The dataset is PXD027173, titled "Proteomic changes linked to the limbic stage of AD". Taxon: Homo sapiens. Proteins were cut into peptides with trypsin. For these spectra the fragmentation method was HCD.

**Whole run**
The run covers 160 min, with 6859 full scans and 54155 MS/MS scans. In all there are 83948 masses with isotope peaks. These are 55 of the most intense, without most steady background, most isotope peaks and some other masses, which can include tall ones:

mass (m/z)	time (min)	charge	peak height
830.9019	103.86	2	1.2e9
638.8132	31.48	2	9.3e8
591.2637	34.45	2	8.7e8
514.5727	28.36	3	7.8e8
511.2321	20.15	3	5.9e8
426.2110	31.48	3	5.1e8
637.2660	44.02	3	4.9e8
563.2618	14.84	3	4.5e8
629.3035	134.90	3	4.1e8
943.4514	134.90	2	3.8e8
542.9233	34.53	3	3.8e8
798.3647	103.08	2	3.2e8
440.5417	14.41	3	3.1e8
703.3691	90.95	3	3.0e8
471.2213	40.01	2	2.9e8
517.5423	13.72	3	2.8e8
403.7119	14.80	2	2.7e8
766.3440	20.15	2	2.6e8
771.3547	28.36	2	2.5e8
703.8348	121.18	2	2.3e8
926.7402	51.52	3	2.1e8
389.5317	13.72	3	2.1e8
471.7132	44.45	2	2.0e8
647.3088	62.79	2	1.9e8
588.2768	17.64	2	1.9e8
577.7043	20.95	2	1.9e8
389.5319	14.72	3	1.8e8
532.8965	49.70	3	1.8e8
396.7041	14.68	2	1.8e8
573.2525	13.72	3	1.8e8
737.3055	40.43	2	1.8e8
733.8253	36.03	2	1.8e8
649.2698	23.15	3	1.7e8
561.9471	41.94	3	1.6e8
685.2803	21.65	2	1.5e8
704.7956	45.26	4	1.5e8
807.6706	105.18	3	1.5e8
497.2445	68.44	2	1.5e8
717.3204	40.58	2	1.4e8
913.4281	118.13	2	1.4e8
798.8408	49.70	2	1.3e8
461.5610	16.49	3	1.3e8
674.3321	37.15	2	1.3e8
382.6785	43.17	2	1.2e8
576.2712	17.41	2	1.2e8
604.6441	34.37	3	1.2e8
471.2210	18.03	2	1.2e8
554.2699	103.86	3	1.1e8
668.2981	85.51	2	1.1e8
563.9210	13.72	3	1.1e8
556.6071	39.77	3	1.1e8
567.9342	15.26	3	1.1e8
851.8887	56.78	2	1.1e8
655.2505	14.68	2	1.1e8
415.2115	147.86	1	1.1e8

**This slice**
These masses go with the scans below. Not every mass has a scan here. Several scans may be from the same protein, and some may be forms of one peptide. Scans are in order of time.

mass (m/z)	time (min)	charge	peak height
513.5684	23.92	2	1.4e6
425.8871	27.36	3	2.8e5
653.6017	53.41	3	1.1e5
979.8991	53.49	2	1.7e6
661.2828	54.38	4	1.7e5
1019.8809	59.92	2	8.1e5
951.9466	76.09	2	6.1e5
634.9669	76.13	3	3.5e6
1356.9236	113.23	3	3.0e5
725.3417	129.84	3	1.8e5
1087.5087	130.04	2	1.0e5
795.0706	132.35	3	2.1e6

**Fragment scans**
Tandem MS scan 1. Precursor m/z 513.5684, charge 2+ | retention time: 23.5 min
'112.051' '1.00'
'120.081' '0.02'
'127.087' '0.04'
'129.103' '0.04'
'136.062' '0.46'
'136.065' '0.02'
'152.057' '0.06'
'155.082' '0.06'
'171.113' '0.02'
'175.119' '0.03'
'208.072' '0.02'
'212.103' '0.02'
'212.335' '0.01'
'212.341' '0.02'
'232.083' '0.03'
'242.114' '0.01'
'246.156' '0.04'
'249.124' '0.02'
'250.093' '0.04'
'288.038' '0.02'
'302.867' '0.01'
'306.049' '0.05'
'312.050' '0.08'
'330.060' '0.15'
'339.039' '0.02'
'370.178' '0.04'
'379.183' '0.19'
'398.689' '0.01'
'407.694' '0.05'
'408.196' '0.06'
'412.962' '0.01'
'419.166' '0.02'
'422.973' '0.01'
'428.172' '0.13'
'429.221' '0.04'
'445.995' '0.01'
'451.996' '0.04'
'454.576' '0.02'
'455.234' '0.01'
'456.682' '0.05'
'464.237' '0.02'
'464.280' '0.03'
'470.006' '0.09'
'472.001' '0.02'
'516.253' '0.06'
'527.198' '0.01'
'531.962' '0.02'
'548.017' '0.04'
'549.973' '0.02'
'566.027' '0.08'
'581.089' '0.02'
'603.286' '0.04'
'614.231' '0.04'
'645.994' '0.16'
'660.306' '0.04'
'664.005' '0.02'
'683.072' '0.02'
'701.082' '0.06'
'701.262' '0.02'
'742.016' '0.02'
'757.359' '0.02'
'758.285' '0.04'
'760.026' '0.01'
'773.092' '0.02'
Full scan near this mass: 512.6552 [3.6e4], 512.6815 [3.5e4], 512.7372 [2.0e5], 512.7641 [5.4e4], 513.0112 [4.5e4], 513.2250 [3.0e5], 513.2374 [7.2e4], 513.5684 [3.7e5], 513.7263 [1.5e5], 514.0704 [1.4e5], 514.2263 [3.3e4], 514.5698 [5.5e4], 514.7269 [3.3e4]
Fragment annotation: no ion series assigned
Sequence: none found

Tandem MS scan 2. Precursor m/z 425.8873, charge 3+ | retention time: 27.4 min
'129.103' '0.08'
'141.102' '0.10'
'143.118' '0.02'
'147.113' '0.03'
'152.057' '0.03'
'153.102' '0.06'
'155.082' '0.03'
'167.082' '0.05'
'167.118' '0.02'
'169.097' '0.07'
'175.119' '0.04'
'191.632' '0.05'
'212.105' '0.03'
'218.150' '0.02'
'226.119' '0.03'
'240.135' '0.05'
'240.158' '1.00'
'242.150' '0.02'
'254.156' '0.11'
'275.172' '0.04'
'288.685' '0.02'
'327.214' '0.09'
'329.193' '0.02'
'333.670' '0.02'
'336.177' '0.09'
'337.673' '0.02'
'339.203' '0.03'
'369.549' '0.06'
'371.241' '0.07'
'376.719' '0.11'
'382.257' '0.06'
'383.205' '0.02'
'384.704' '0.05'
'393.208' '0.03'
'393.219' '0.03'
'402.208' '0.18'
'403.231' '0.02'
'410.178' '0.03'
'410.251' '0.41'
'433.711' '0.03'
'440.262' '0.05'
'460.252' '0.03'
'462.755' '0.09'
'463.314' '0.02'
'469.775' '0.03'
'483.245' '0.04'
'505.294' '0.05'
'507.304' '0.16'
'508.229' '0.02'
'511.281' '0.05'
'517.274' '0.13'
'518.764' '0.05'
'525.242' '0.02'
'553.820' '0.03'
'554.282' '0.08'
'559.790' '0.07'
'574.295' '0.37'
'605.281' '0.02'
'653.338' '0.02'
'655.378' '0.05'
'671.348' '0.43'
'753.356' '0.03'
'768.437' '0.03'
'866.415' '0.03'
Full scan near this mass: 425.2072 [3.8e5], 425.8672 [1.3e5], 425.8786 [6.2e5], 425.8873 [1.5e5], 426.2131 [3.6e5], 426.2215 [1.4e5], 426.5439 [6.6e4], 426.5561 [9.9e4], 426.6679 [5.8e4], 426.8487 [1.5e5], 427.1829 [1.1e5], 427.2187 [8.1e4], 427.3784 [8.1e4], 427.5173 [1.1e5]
Fragment annotation:
mz,ion
175.119,y1 +R
371.241,y3 +PV
333.670,y5^2 +KS(+79.97)
866.415,y7 +AE
433.711,y7^2
483.245,y8^2 +V
518.764,y9^2 +A
554.282,y10^2 +A
402.208,y11^3 +P
169.097,b2 +AP
240.135,b3 +A
440.262,y4-H3PO4
768.437,y7-H3PO4
469.775,y9-H3PO4^2
505.294,y10-H3PO4^2
553.820,y11-H3PO4^2
141.102,a2
Sequence: APAAVAEKS(+79.97)PVR [very strong]
From: Isoform 2 of 1-phosphatidylinositol 4,5-bisphosphate phosphodiesterase eta-2 (PLCH2, O75038-2) (or a close relative)

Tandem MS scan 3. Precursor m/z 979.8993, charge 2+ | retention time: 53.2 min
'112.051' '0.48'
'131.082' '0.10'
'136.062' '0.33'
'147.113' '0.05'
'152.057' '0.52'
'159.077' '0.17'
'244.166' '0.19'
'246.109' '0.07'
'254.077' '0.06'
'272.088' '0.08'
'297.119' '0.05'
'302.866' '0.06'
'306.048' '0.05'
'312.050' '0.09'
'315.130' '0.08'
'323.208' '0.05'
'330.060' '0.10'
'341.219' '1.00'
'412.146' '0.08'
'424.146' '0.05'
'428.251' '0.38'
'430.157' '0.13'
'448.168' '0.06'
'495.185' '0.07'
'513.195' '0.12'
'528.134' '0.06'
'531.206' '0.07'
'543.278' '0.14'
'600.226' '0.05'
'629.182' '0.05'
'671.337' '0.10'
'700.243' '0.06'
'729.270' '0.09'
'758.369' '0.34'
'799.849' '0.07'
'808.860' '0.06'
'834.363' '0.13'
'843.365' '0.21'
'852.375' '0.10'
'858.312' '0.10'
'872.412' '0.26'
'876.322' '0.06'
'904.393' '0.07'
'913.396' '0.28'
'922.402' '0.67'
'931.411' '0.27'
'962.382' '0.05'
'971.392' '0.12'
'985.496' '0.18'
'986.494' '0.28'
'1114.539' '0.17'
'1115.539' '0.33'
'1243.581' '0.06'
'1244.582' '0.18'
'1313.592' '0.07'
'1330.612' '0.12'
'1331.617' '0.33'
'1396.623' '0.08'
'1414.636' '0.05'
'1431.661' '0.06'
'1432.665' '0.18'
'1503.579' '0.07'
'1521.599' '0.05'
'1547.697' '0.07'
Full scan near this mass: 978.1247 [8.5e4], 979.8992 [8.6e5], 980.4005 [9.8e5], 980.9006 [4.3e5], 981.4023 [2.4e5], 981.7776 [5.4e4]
Fragment annotation:
mz,ion
147.113,y1 +K
244.166,y2 +P
341.219,y3 +P
428.251,y4 +S
543.278,y5 +D
671.337,y6 +Q
758.369,y7 +S
872.412,y8 +N
985.496,y9 +L
1114.539,y10 +E
1243.581,y11 +E
1330.612,y12 +S
1431.661,y13 +T
159.077,b2 +SA
246.109,b3 +S
528.134,b5 +S(+79.97)D
629.182,b6 +T
323.208,y3-H2O
1313.592,y12-NH3
1414.636,y13-NH3
315.130,b4-H3PO4
430.157,b5-H3PO4
531.206,b6-H3PO4
876.322,b9-H3PO4
131.082,a2
971.392,prec-NH3^2
Sequence: SASS(+79.97)DTSEELNSQDSPPK [strong]; SAS(+79.97)SDTSEELNSQDSPPK [very weak]
From: Na(+)/H(+) exchange regulatory cofactor NHE-RF1 (NHERF1, O14745)

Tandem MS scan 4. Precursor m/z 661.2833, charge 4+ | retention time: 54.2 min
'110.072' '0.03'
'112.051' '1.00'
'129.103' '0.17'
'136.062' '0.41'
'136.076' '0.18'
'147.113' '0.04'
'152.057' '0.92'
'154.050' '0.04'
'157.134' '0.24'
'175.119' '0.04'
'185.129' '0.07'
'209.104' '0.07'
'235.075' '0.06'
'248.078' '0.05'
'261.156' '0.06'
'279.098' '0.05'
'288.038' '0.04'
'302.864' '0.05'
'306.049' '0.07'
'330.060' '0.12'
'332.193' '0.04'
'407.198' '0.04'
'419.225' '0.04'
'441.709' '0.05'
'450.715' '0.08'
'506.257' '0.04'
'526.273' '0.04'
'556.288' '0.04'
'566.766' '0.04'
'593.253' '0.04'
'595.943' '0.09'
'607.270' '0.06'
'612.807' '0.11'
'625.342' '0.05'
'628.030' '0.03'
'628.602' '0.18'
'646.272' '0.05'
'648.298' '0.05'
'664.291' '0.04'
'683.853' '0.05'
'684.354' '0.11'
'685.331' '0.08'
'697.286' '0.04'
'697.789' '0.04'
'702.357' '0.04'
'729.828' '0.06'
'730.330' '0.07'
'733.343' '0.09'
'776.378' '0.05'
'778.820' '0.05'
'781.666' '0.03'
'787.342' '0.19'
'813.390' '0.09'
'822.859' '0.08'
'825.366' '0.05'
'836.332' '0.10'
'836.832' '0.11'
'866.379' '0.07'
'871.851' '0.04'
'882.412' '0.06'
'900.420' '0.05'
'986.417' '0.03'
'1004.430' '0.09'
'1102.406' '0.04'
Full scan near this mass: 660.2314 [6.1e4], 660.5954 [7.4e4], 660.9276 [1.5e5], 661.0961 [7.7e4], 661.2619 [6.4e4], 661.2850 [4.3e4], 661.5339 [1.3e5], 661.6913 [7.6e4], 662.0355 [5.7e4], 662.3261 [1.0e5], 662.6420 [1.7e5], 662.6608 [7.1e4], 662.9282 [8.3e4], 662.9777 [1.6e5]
Fragment annotation:
mz,ion
147.113,y1 +K
261.156,y2 +N
332.193,y3 +A
419.225,y4 +S
506.257,y5 +S
1102.406,y10
697.286,y12^2 +YK
778.820,y13^2 +Y
836.332,y14^2 +D
871.851,y15^2 +A
185.129,b2 +AI
556.288,b5 +AHY
685.331,b6 +E
813.390,b7 +Q
407.198,b7^2
900.420,b8 +S
450.715,b8^2
129.103,y1-H2O
1004.430,y10-H3PO4
566.766,y11-H3PO4^2
648.298,y12-H3PO4^2
729.828,y13-H3PO4^2
787.342,y14-H3PO4^2
822.859,y15-H3PO4^2
866.379,y16-H3PO4^2
882.412,b8-H2O
441.709,b8-H2O^2
157.134,a2
110.072,H immonium
136.076,Y immonium
697.789,y12^2 M+1
730.330,y13-H3PO4^2 M+1
836.832,y14^2 M+1
Sequence: AIAHYEQSADYYKGEES(+79.97)NSSANK [strong]
From: Alpha-soluble NSF attachment protein (NAPA, P54920) (or a close relative)

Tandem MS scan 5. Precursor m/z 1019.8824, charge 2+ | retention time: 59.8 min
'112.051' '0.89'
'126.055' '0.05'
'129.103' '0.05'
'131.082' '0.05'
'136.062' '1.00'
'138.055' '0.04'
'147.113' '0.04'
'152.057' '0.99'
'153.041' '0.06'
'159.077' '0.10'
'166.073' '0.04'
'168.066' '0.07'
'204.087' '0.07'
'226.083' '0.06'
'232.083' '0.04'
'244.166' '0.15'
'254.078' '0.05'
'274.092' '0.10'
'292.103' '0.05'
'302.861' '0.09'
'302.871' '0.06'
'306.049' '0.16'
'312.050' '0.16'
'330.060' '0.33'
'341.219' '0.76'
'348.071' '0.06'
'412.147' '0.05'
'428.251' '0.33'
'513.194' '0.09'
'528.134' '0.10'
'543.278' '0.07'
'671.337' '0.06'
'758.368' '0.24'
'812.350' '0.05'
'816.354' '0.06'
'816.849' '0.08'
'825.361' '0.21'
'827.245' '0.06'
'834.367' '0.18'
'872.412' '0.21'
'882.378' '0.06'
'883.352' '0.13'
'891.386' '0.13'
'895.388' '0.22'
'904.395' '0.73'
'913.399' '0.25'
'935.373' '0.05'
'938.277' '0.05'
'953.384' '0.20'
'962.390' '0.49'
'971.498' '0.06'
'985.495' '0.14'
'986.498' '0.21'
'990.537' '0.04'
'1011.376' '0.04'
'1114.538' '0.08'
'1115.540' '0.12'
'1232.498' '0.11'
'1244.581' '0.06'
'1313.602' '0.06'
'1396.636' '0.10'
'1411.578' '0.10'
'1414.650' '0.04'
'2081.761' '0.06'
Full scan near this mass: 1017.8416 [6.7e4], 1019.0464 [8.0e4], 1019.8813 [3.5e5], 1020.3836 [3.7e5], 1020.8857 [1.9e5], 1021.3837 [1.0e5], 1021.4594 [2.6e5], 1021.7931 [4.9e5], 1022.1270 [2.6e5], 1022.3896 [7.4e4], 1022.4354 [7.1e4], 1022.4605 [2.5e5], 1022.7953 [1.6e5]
Fragment annotation:
mz,ion
147.113,y1 +K
244.166,y2 +P
341.219,y3 +P
428.251,y4 +S
543.278,y5 +D
671.337,y6 +Q
758.368,y7 +S
872.412,y8 +N
985.495,y9 +L
1114.538,y10 +E
159.077,b2 +SA
528.134,b5 +SS(+79.97)D
129.103,y1-H2O
827.245,b8-H3PO4
131.082,a2
1011.376,prec-NH3^2
Sequence: SASS(+79.97)DTS(+79.97)EELNSQDSPPK [very weak]; SAS(+79.97)SDTS(+79.97)EELNSQDSPPK [very weak]; SASS(+79.97)DT(+79.97)SEELNSQDSPPK [very weak]; SAS(+79.97)SDT(+79.97)SEELNSQDSPPK [very weak]
From: Na(+)/H(+) exchange regulatory cofactor NHE-RF1 (NHERF1, O14745)

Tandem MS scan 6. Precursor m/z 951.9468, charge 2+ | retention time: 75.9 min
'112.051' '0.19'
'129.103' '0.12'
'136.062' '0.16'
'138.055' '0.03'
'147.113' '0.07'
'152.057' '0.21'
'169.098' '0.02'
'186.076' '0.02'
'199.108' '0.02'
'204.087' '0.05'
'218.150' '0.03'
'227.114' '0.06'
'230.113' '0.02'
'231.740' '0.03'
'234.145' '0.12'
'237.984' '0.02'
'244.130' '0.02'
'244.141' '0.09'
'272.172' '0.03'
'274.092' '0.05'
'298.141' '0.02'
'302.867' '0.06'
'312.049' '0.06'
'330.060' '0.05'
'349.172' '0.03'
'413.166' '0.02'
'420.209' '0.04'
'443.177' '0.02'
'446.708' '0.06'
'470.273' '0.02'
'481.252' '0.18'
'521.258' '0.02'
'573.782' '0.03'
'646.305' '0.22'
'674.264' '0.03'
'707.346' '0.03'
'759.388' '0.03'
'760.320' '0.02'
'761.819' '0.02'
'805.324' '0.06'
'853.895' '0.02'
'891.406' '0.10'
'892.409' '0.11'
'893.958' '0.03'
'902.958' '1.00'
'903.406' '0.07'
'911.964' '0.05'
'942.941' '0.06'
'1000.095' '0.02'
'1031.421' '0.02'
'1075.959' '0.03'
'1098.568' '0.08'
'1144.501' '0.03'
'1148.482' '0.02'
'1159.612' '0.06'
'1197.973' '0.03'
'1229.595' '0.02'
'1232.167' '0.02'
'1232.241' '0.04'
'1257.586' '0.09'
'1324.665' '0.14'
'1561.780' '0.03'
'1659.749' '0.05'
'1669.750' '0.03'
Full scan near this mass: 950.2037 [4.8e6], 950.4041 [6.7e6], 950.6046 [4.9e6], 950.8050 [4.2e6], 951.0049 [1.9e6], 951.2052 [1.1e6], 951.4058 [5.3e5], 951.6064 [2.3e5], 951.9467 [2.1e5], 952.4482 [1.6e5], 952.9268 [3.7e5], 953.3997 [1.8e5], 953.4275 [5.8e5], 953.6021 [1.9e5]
Fragment annotation:
mz,ion
147.113,y1 +K
234.145,y2 +S
349.172,y3 +D
420.209,y4 +A
646.305,y6 +PE
759.388,y7 +L
1098.568,y10 +PEL
1324.665,y12 +PE
1659.749,y15 +PAS(+79.97)
244.141,b2 +SR
805.324,b7
1031.421,b9 +PE
1144.501,b10 +L
1257.586,b11 +L
1669.750,b15
129.103,y1-H2O
1561.780,y15-H3PO4
227.114,b2-NH3
481.252,b5-H3PO4
707.346,b7-H3PO4
443.177,b8-NH3^2
1159.612,b11-H3PO4
1229.595,a11
902.958,prec-H3PO4^2
942.941,prec-H2O^2
169.098,internal PA
298.141,internal PEA
413.166,internal PEAD
Sequence: SRPAS(+79.97)PEPELLPEADSK [very strong]
From: Kinesin-like protein KIF1A (KIF1A, Q12756)

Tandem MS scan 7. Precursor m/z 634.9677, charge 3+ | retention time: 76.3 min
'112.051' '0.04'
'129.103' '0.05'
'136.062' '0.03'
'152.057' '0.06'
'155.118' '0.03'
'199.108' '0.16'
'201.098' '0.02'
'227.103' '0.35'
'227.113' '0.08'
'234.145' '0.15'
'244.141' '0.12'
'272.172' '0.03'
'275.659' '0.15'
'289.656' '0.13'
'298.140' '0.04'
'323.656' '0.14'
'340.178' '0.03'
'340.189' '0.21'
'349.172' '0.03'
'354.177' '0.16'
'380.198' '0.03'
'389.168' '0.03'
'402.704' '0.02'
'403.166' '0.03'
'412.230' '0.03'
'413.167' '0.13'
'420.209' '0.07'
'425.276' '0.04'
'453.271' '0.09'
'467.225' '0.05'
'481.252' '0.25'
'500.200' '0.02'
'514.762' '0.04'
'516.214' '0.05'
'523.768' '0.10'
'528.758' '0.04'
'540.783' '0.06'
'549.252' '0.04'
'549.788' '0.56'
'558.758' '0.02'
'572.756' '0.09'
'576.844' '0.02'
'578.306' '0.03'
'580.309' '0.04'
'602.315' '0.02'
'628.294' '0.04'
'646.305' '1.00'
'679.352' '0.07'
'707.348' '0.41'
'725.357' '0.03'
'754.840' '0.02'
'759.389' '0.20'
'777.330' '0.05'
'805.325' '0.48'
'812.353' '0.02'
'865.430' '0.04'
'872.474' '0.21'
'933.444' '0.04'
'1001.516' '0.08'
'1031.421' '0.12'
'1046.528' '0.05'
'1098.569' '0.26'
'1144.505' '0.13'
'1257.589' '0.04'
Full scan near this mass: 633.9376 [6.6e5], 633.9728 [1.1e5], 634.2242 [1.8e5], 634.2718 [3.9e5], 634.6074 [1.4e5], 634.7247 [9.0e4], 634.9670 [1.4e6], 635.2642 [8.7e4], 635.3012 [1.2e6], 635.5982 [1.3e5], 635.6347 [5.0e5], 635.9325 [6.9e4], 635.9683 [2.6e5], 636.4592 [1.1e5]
Same neutral mass as scan 6, in a different charge state and at about the same time. Recurring here: scan 6's b10, b11, y2, y3, y4, y6, y7 and y10.
Fragment annotation:
mz,ion
234.145,y2 +SK
349.172,y3 +D
420.209,y4 +A
549.252,y5 +E
646.305,y6 +P
323.656,y6^2
759.389,y7 +L
380.198,y7^2
872.474,y8 +L
1001.516,y9 +E
1098.569,y10 +P
549.788,y10^2
244.141,b2 +SR
412.230,b4 +PA
805.325,b7 +S(+79.97)PE
403.166,b7^2
1031.421,b9 +PE
516.214,b9^2
1144.505,b10 +L
572.756,b10^2
1257.589,b11 +L
129.103,y1-H2O
628.294,y6-H2O
540.783,y10-H2O^2
227.113,b2-NH3
481.252,b5-H3PO4
578.306,b6-H3PO4
289.656,b6-H3PO4^2
707.348,b7-H3PO4
354.177,b7-H3PO4^2
402.704,b8-H3PO4^2
933.444,b9-H3PO4
467.225,b9-H3PO4^2
1046.528,b10-H3PO4
523.768,b10-H3PO4^2
580.309,b11-H3PO4^2
777.330,a7
199.108,internal PE-CO
227.103,internal PE
298.140,internal PEA
340.189,internal PEL
413.167,internal PEAD
453.271,internal PELL
500.200,internal PEADS
Sequence: SRPAS(+79.97)PEPELLPEADSK [very strong]
From: Kinesin-like protein KIF1A (KIF1A, Q12756)

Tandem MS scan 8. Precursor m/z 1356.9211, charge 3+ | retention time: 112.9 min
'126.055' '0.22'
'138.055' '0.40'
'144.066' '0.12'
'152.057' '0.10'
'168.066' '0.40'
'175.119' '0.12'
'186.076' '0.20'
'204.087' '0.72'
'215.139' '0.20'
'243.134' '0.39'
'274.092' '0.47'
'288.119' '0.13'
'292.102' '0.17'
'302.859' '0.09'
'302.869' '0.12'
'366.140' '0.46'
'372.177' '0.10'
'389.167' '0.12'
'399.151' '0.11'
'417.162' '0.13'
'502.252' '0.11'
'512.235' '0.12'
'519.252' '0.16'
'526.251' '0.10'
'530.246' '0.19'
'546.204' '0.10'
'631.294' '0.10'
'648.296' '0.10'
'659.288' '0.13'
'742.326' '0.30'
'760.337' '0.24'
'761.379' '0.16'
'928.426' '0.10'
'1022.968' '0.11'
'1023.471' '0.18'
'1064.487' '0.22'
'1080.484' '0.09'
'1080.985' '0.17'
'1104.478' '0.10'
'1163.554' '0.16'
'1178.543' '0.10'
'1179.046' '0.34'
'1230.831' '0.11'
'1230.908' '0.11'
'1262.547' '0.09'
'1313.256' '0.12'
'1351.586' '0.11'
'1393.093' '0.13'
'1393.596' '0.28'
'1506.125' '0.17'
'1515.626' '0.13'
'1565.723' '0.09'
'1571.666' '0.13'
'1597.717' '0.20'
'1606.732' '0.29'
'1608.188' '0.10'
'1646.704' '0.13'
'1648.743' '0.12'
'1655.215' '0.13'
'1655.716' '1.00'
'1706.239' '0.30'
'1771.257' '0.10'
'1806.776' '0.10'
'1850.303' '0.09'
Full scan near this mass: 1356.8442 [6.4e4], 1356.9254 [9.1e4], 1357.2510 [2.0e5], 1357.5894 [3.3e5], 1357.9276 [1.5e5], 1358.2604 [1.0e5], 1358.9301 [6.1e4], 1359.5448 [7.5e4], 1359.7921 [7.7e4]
Fragment annotation:
mz,ion
175.119,y1 +R
519.252,y4 +NTE
648.296,y5 +E
761.379,y6 +I
1064.487,y9 +STD
1163.554,y10 +V
1022.968,y17^2
1080.484,y18^2 +D
1178.543,y20^2 +PV
1655.215,y29^2
243.134,b2 +IE
372.177,b3 +E
530.246,b5 +SA
659.288,b6 +E
760.337,b7 +T
928.426,b9 +PA
1506.125,y26-NH3^2
1646.704,y29-NH3^2
512.235,b5-H2O
742.326,b7-H2O
215.139,a2
502.252,a5
631.294,a6
288.119,internal ESA
389.167,internal SAET
417.162,internal EESA
526.251,internal PALED
1023.471,y17^2 M+1
1080.985,y18^2 M+1
Sequence: IEESAETPALEDSSSS(+79.97)PVDSQQHSWQVSTDIENTER [weak]; IEESAETPALEDS(+79.97)SSSPVDSQQHSWQVSTDIENTER [very weak]; IEESAETPALEDSS(+79.97)SSPVDSQQHSWQVSTDIENTER [very weak]; IEESAETPALEDSSS(+79.97)SPVDSQQHSWQVSTDIENTER [very weak]
From: Regulator of G-protein signaling 7-binding protein (RGS7BP, Q6MZT1)

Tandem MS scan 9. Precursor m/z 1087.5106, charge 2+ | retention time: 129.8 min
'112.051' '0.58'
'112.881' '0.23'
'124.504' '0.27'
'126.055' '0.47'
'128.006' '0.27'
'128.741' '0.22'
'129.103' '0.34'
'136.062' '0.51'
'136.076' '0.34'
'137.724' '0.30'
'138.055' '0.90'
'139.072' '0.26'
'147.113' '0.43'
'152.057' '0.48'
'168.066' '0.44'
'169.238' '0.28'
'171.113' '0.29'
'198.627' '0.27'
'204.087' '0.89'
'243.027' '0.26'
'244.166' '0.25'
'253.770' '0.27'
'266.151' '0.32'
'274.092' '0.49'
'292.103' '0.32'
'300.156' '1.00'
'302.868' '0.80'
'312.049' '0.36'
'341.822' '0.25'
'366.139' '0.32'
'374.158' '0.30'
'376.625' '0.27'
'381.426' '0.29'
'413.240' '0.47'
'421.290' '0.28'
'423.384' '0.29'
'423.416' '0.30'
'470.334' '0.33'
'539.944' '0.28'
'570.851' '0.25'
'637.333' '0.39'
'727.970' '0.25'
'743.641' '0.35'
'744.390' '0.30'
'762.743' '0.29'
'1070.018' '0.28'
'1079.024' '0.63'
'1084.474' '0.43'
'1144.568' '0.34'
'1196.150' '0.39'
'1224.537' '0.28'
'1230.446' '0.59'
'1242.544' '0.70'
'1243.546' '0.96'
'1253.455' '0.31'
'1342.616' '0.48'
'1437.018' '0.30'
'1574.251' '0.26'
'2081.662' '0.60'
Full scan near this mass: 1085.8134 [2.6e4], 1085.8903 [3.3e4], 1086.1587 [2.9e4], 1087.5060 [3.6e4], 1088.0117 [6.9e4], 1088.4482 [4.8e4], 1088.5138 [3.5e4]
Fragment annotation:
mz,ion
147.113,y1 +K
470.334,y4 +PLL
637.333,y5 +S(+79.97)
1084.474,y9
1242.544,y11 +GT
300.156,b3 +AID
413.240,b4 +I
129.103,y1-H2O
1144.568,y11-H3PO4
1224.537,y11-H2O
136.076,Y immonium
1243.546,y11 M+1
Sequence: AIDIYEQVGTNAM(+15.99)DS(+79.97)PLLK [strong]
From: Alpha-soluble NSF attachment protein (NAPA, P54920)

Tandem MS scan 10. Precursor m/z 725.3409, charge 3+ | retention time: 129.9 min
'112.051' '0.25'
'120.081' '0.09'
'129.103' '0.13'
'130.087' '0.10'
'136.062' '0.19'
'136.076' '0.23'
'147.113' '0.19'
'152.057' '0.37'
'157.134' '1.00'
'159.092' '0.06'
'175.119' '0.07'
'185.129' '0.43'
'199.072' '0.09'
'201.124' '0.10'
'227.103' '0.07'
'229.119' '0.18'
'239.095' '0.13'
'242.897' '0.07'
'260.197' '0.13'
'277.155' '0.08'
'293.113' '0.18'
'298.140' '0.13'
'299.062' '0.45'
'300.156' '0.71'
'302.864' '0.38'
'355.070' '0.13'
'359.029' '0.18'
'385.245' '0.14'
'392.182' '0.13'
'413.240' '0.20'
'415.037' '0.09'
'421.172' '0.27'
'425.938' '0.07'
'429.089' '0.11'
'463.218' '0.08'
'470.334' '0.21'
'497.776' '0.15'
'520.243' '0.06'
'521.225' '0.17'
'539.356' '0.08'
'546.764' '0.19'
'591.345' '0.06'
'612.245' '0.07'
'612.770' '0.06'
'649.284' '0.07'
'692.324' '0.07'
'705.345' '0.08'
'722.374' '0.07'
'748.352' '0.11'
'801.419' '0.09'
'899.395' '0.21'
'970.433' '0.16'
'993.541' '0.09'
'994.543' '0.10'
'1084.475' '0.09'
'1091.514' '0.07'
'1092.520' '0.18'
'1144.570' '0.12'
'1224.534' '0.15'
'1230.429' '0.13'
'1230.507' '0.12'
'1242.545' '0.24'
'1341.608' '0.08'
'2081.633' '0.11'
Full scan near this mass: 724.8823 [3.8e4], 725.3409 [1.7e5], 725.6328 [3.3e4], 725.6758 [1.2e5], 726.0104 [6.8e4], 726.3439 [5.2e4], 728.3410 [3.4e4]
The same neutral mass as scan 9, at another charge and at about the same time. Recurring here: scan 9's b3, b4, y1, y4, y9 and y11.
Fragment annotation:
mz,ion
147.113,y1 +K
260.197,y2 +L
470.334,y4 +PL
899.395,y7 +M(+15.99)DS(+79.97)
970.433,y8 +A
1084.475,y9 +N
1242.545,y11 +GT
1341.608,y12 +V
185.129,b2 +AI
300.156,b3 +D
413.240,b4 +I
705.345,b6 +YE
129.103,y1-H2O
130.087,y1-NH3
539.356,y5-H3PO4
801.419,y7-H3PO4
1144.570,y11-H3PO4
1224.534,y11-H2O
612.770,y11-H2O^2
157.134,a2
385.245,a4
201.124,internal ID-CO
229.119,internal ID
277.155,internal IY
293.113,internal YE
392.182,internal DIY
421.172,internal YEQ
520.243,internal YEQV
521.225,internal DIYE
136.076,Y immonium
Sequence: AIDIYEQVGTNAM(+15.99)DS(+79.97)PLLK [very strong]
From: Alpha-soluble NSF attachment protein (NAPA, P54920)

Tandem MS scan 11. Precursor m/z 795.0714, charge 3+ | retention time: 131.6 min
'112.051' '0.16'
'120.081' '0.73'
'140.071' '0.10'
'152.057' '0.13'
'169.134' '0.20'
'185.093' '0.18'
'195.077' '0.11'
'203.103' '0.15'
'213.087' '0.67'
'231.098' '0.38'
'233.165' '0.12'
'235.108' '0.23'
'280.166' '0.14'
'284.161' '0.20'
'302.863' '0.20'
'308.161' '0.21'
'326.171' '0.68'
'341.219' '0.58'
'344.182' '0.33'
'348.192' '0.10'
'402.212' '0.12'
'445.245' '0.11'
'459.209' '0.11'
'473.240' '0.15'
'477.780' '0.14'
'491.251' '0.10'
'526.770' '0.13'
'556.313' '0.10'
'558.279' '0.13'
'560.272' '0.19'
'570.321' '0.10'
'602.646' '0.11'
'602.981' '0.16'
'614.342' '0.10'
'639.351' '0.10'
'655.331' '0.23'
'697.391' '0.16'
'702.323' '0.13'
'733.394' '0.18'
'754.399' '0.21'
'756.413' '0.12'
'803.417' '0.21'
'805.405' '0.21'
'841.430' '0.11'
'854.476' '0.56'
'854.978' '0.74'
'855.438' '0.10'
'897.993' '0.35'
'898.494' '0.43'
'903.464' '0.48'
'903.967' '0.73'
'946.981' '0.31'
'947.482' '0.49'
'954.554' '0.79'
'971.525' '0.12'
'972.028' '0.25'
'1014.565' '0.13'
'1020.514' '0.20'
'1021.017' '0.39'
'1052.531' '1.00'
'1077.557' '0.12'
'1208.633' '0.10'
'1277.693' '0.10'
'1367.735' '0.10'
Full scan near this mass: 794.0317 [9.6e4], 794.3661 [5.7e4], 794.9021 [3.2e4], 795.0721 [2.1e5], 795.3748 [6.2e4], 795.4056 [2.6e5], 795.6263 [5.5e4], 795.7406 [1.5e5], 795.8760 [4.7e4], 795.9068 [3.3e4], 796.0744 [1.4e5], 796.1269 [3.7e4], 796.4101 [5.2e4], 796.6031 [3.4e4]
Fragment annotation:
mz,ion
341.219,y3 +PPK
702.323,y6 +PPS(+79.97)
1052.531,y9 +PPR
526.770,y9^2
805.405,y14^2
903.464,y16^2 +PV
946.981,y17^2 +S
1020.514,y18^2 +F
231.098,b2 +ET
344.182,b3 +L
491.251,b4 +F
954.554,y9-H3PO4
477.780,y9-H3PO4^2
756.413,y14-H3PO4^2
854.476,y16-H3PO4^2
897.993,y17-H3PO4^2
971.525,y18-H3PO4^2
213.087,b2-H2O
326.171,b3-H2O
473.240,b4-H2O
560.272,b5-H2O
203.103,a2
185.093,internal SP
235.108,internal FS
284.161,internal SPV
348.192,internal LFS
445.245,internal LFSP
459.209,internal SIEE
655.331,internal PVSIEE
120.081,F immonium
854.978,y16-H3PO4^2 M+1
898.494,y17-H3PO4^2 M+1
903.967,y16^2 M+1
947.482,y17^2 M+1
972.028,y18-H3PO4^2 M+1
1021.017,y18^2 M+1
Sequence: ETLFSPVSIEEVPPRPPS(+79.97)PPK [strong]
From: Solute carrier family 15 member 2 (SLC15A2, Q16348)

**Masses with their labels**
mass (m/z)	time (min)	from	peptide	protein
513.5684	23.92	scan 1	no label	-
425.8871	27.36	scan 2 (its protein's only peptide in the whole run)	APAAVAEKS(+79.97)PVR	PLCH2 (or a close relative) (rests on one peptide)
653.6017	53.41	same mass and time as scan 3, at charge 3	SASS(+79.97)DTSEELNSQDSPPK (site uncertain)	NHERF1
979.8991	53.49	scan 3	SASS(+79.97)DTSEELNSQDSPPK (site uncertain)	NHERF1
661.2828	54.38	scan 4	AIAHYEQSADYYKGEES(+79.97)NSSANK	NAPA (or a close relative)
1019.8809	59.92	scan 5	SASS(+79.97)DTS(+79.97)EELNSQDSPPK (site uncertain)	NHERF1
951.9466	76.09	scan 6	SRPAS(+79.97)PEPELLPEADSK	KIF1A
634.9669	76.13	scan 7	SRPAS(+79.97)PEPELLPEADSK	KIF1A
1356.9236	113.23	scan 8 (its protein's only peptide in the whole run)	IEESAETPALEDSSSS(+79.97)PVDSQQHSWQVSTDIENTER (site uncertain)	RGS7BP (rests on one peptide)
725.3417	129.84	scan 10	AIDIYEQVGTNAM(+15.99)DS(+79.97)PLLK	NAPA
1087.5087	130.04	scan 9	AIDIYEQVGTNAM(+15.99)DS(+79.97)PLLK	NAPA
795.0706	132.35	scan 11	ETLFSPVSIEEVPPRPPS(+79.97)PPK	SLC15A2

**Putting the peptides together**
- Scans 4, 9 and 10: 2 peptides of Alpha-soluble NSF attachment protein (NAPA, P54920). These scans cover residues 141-163 and 181-199 of its 295 residues. 1 of the peptides could also come from a close relative.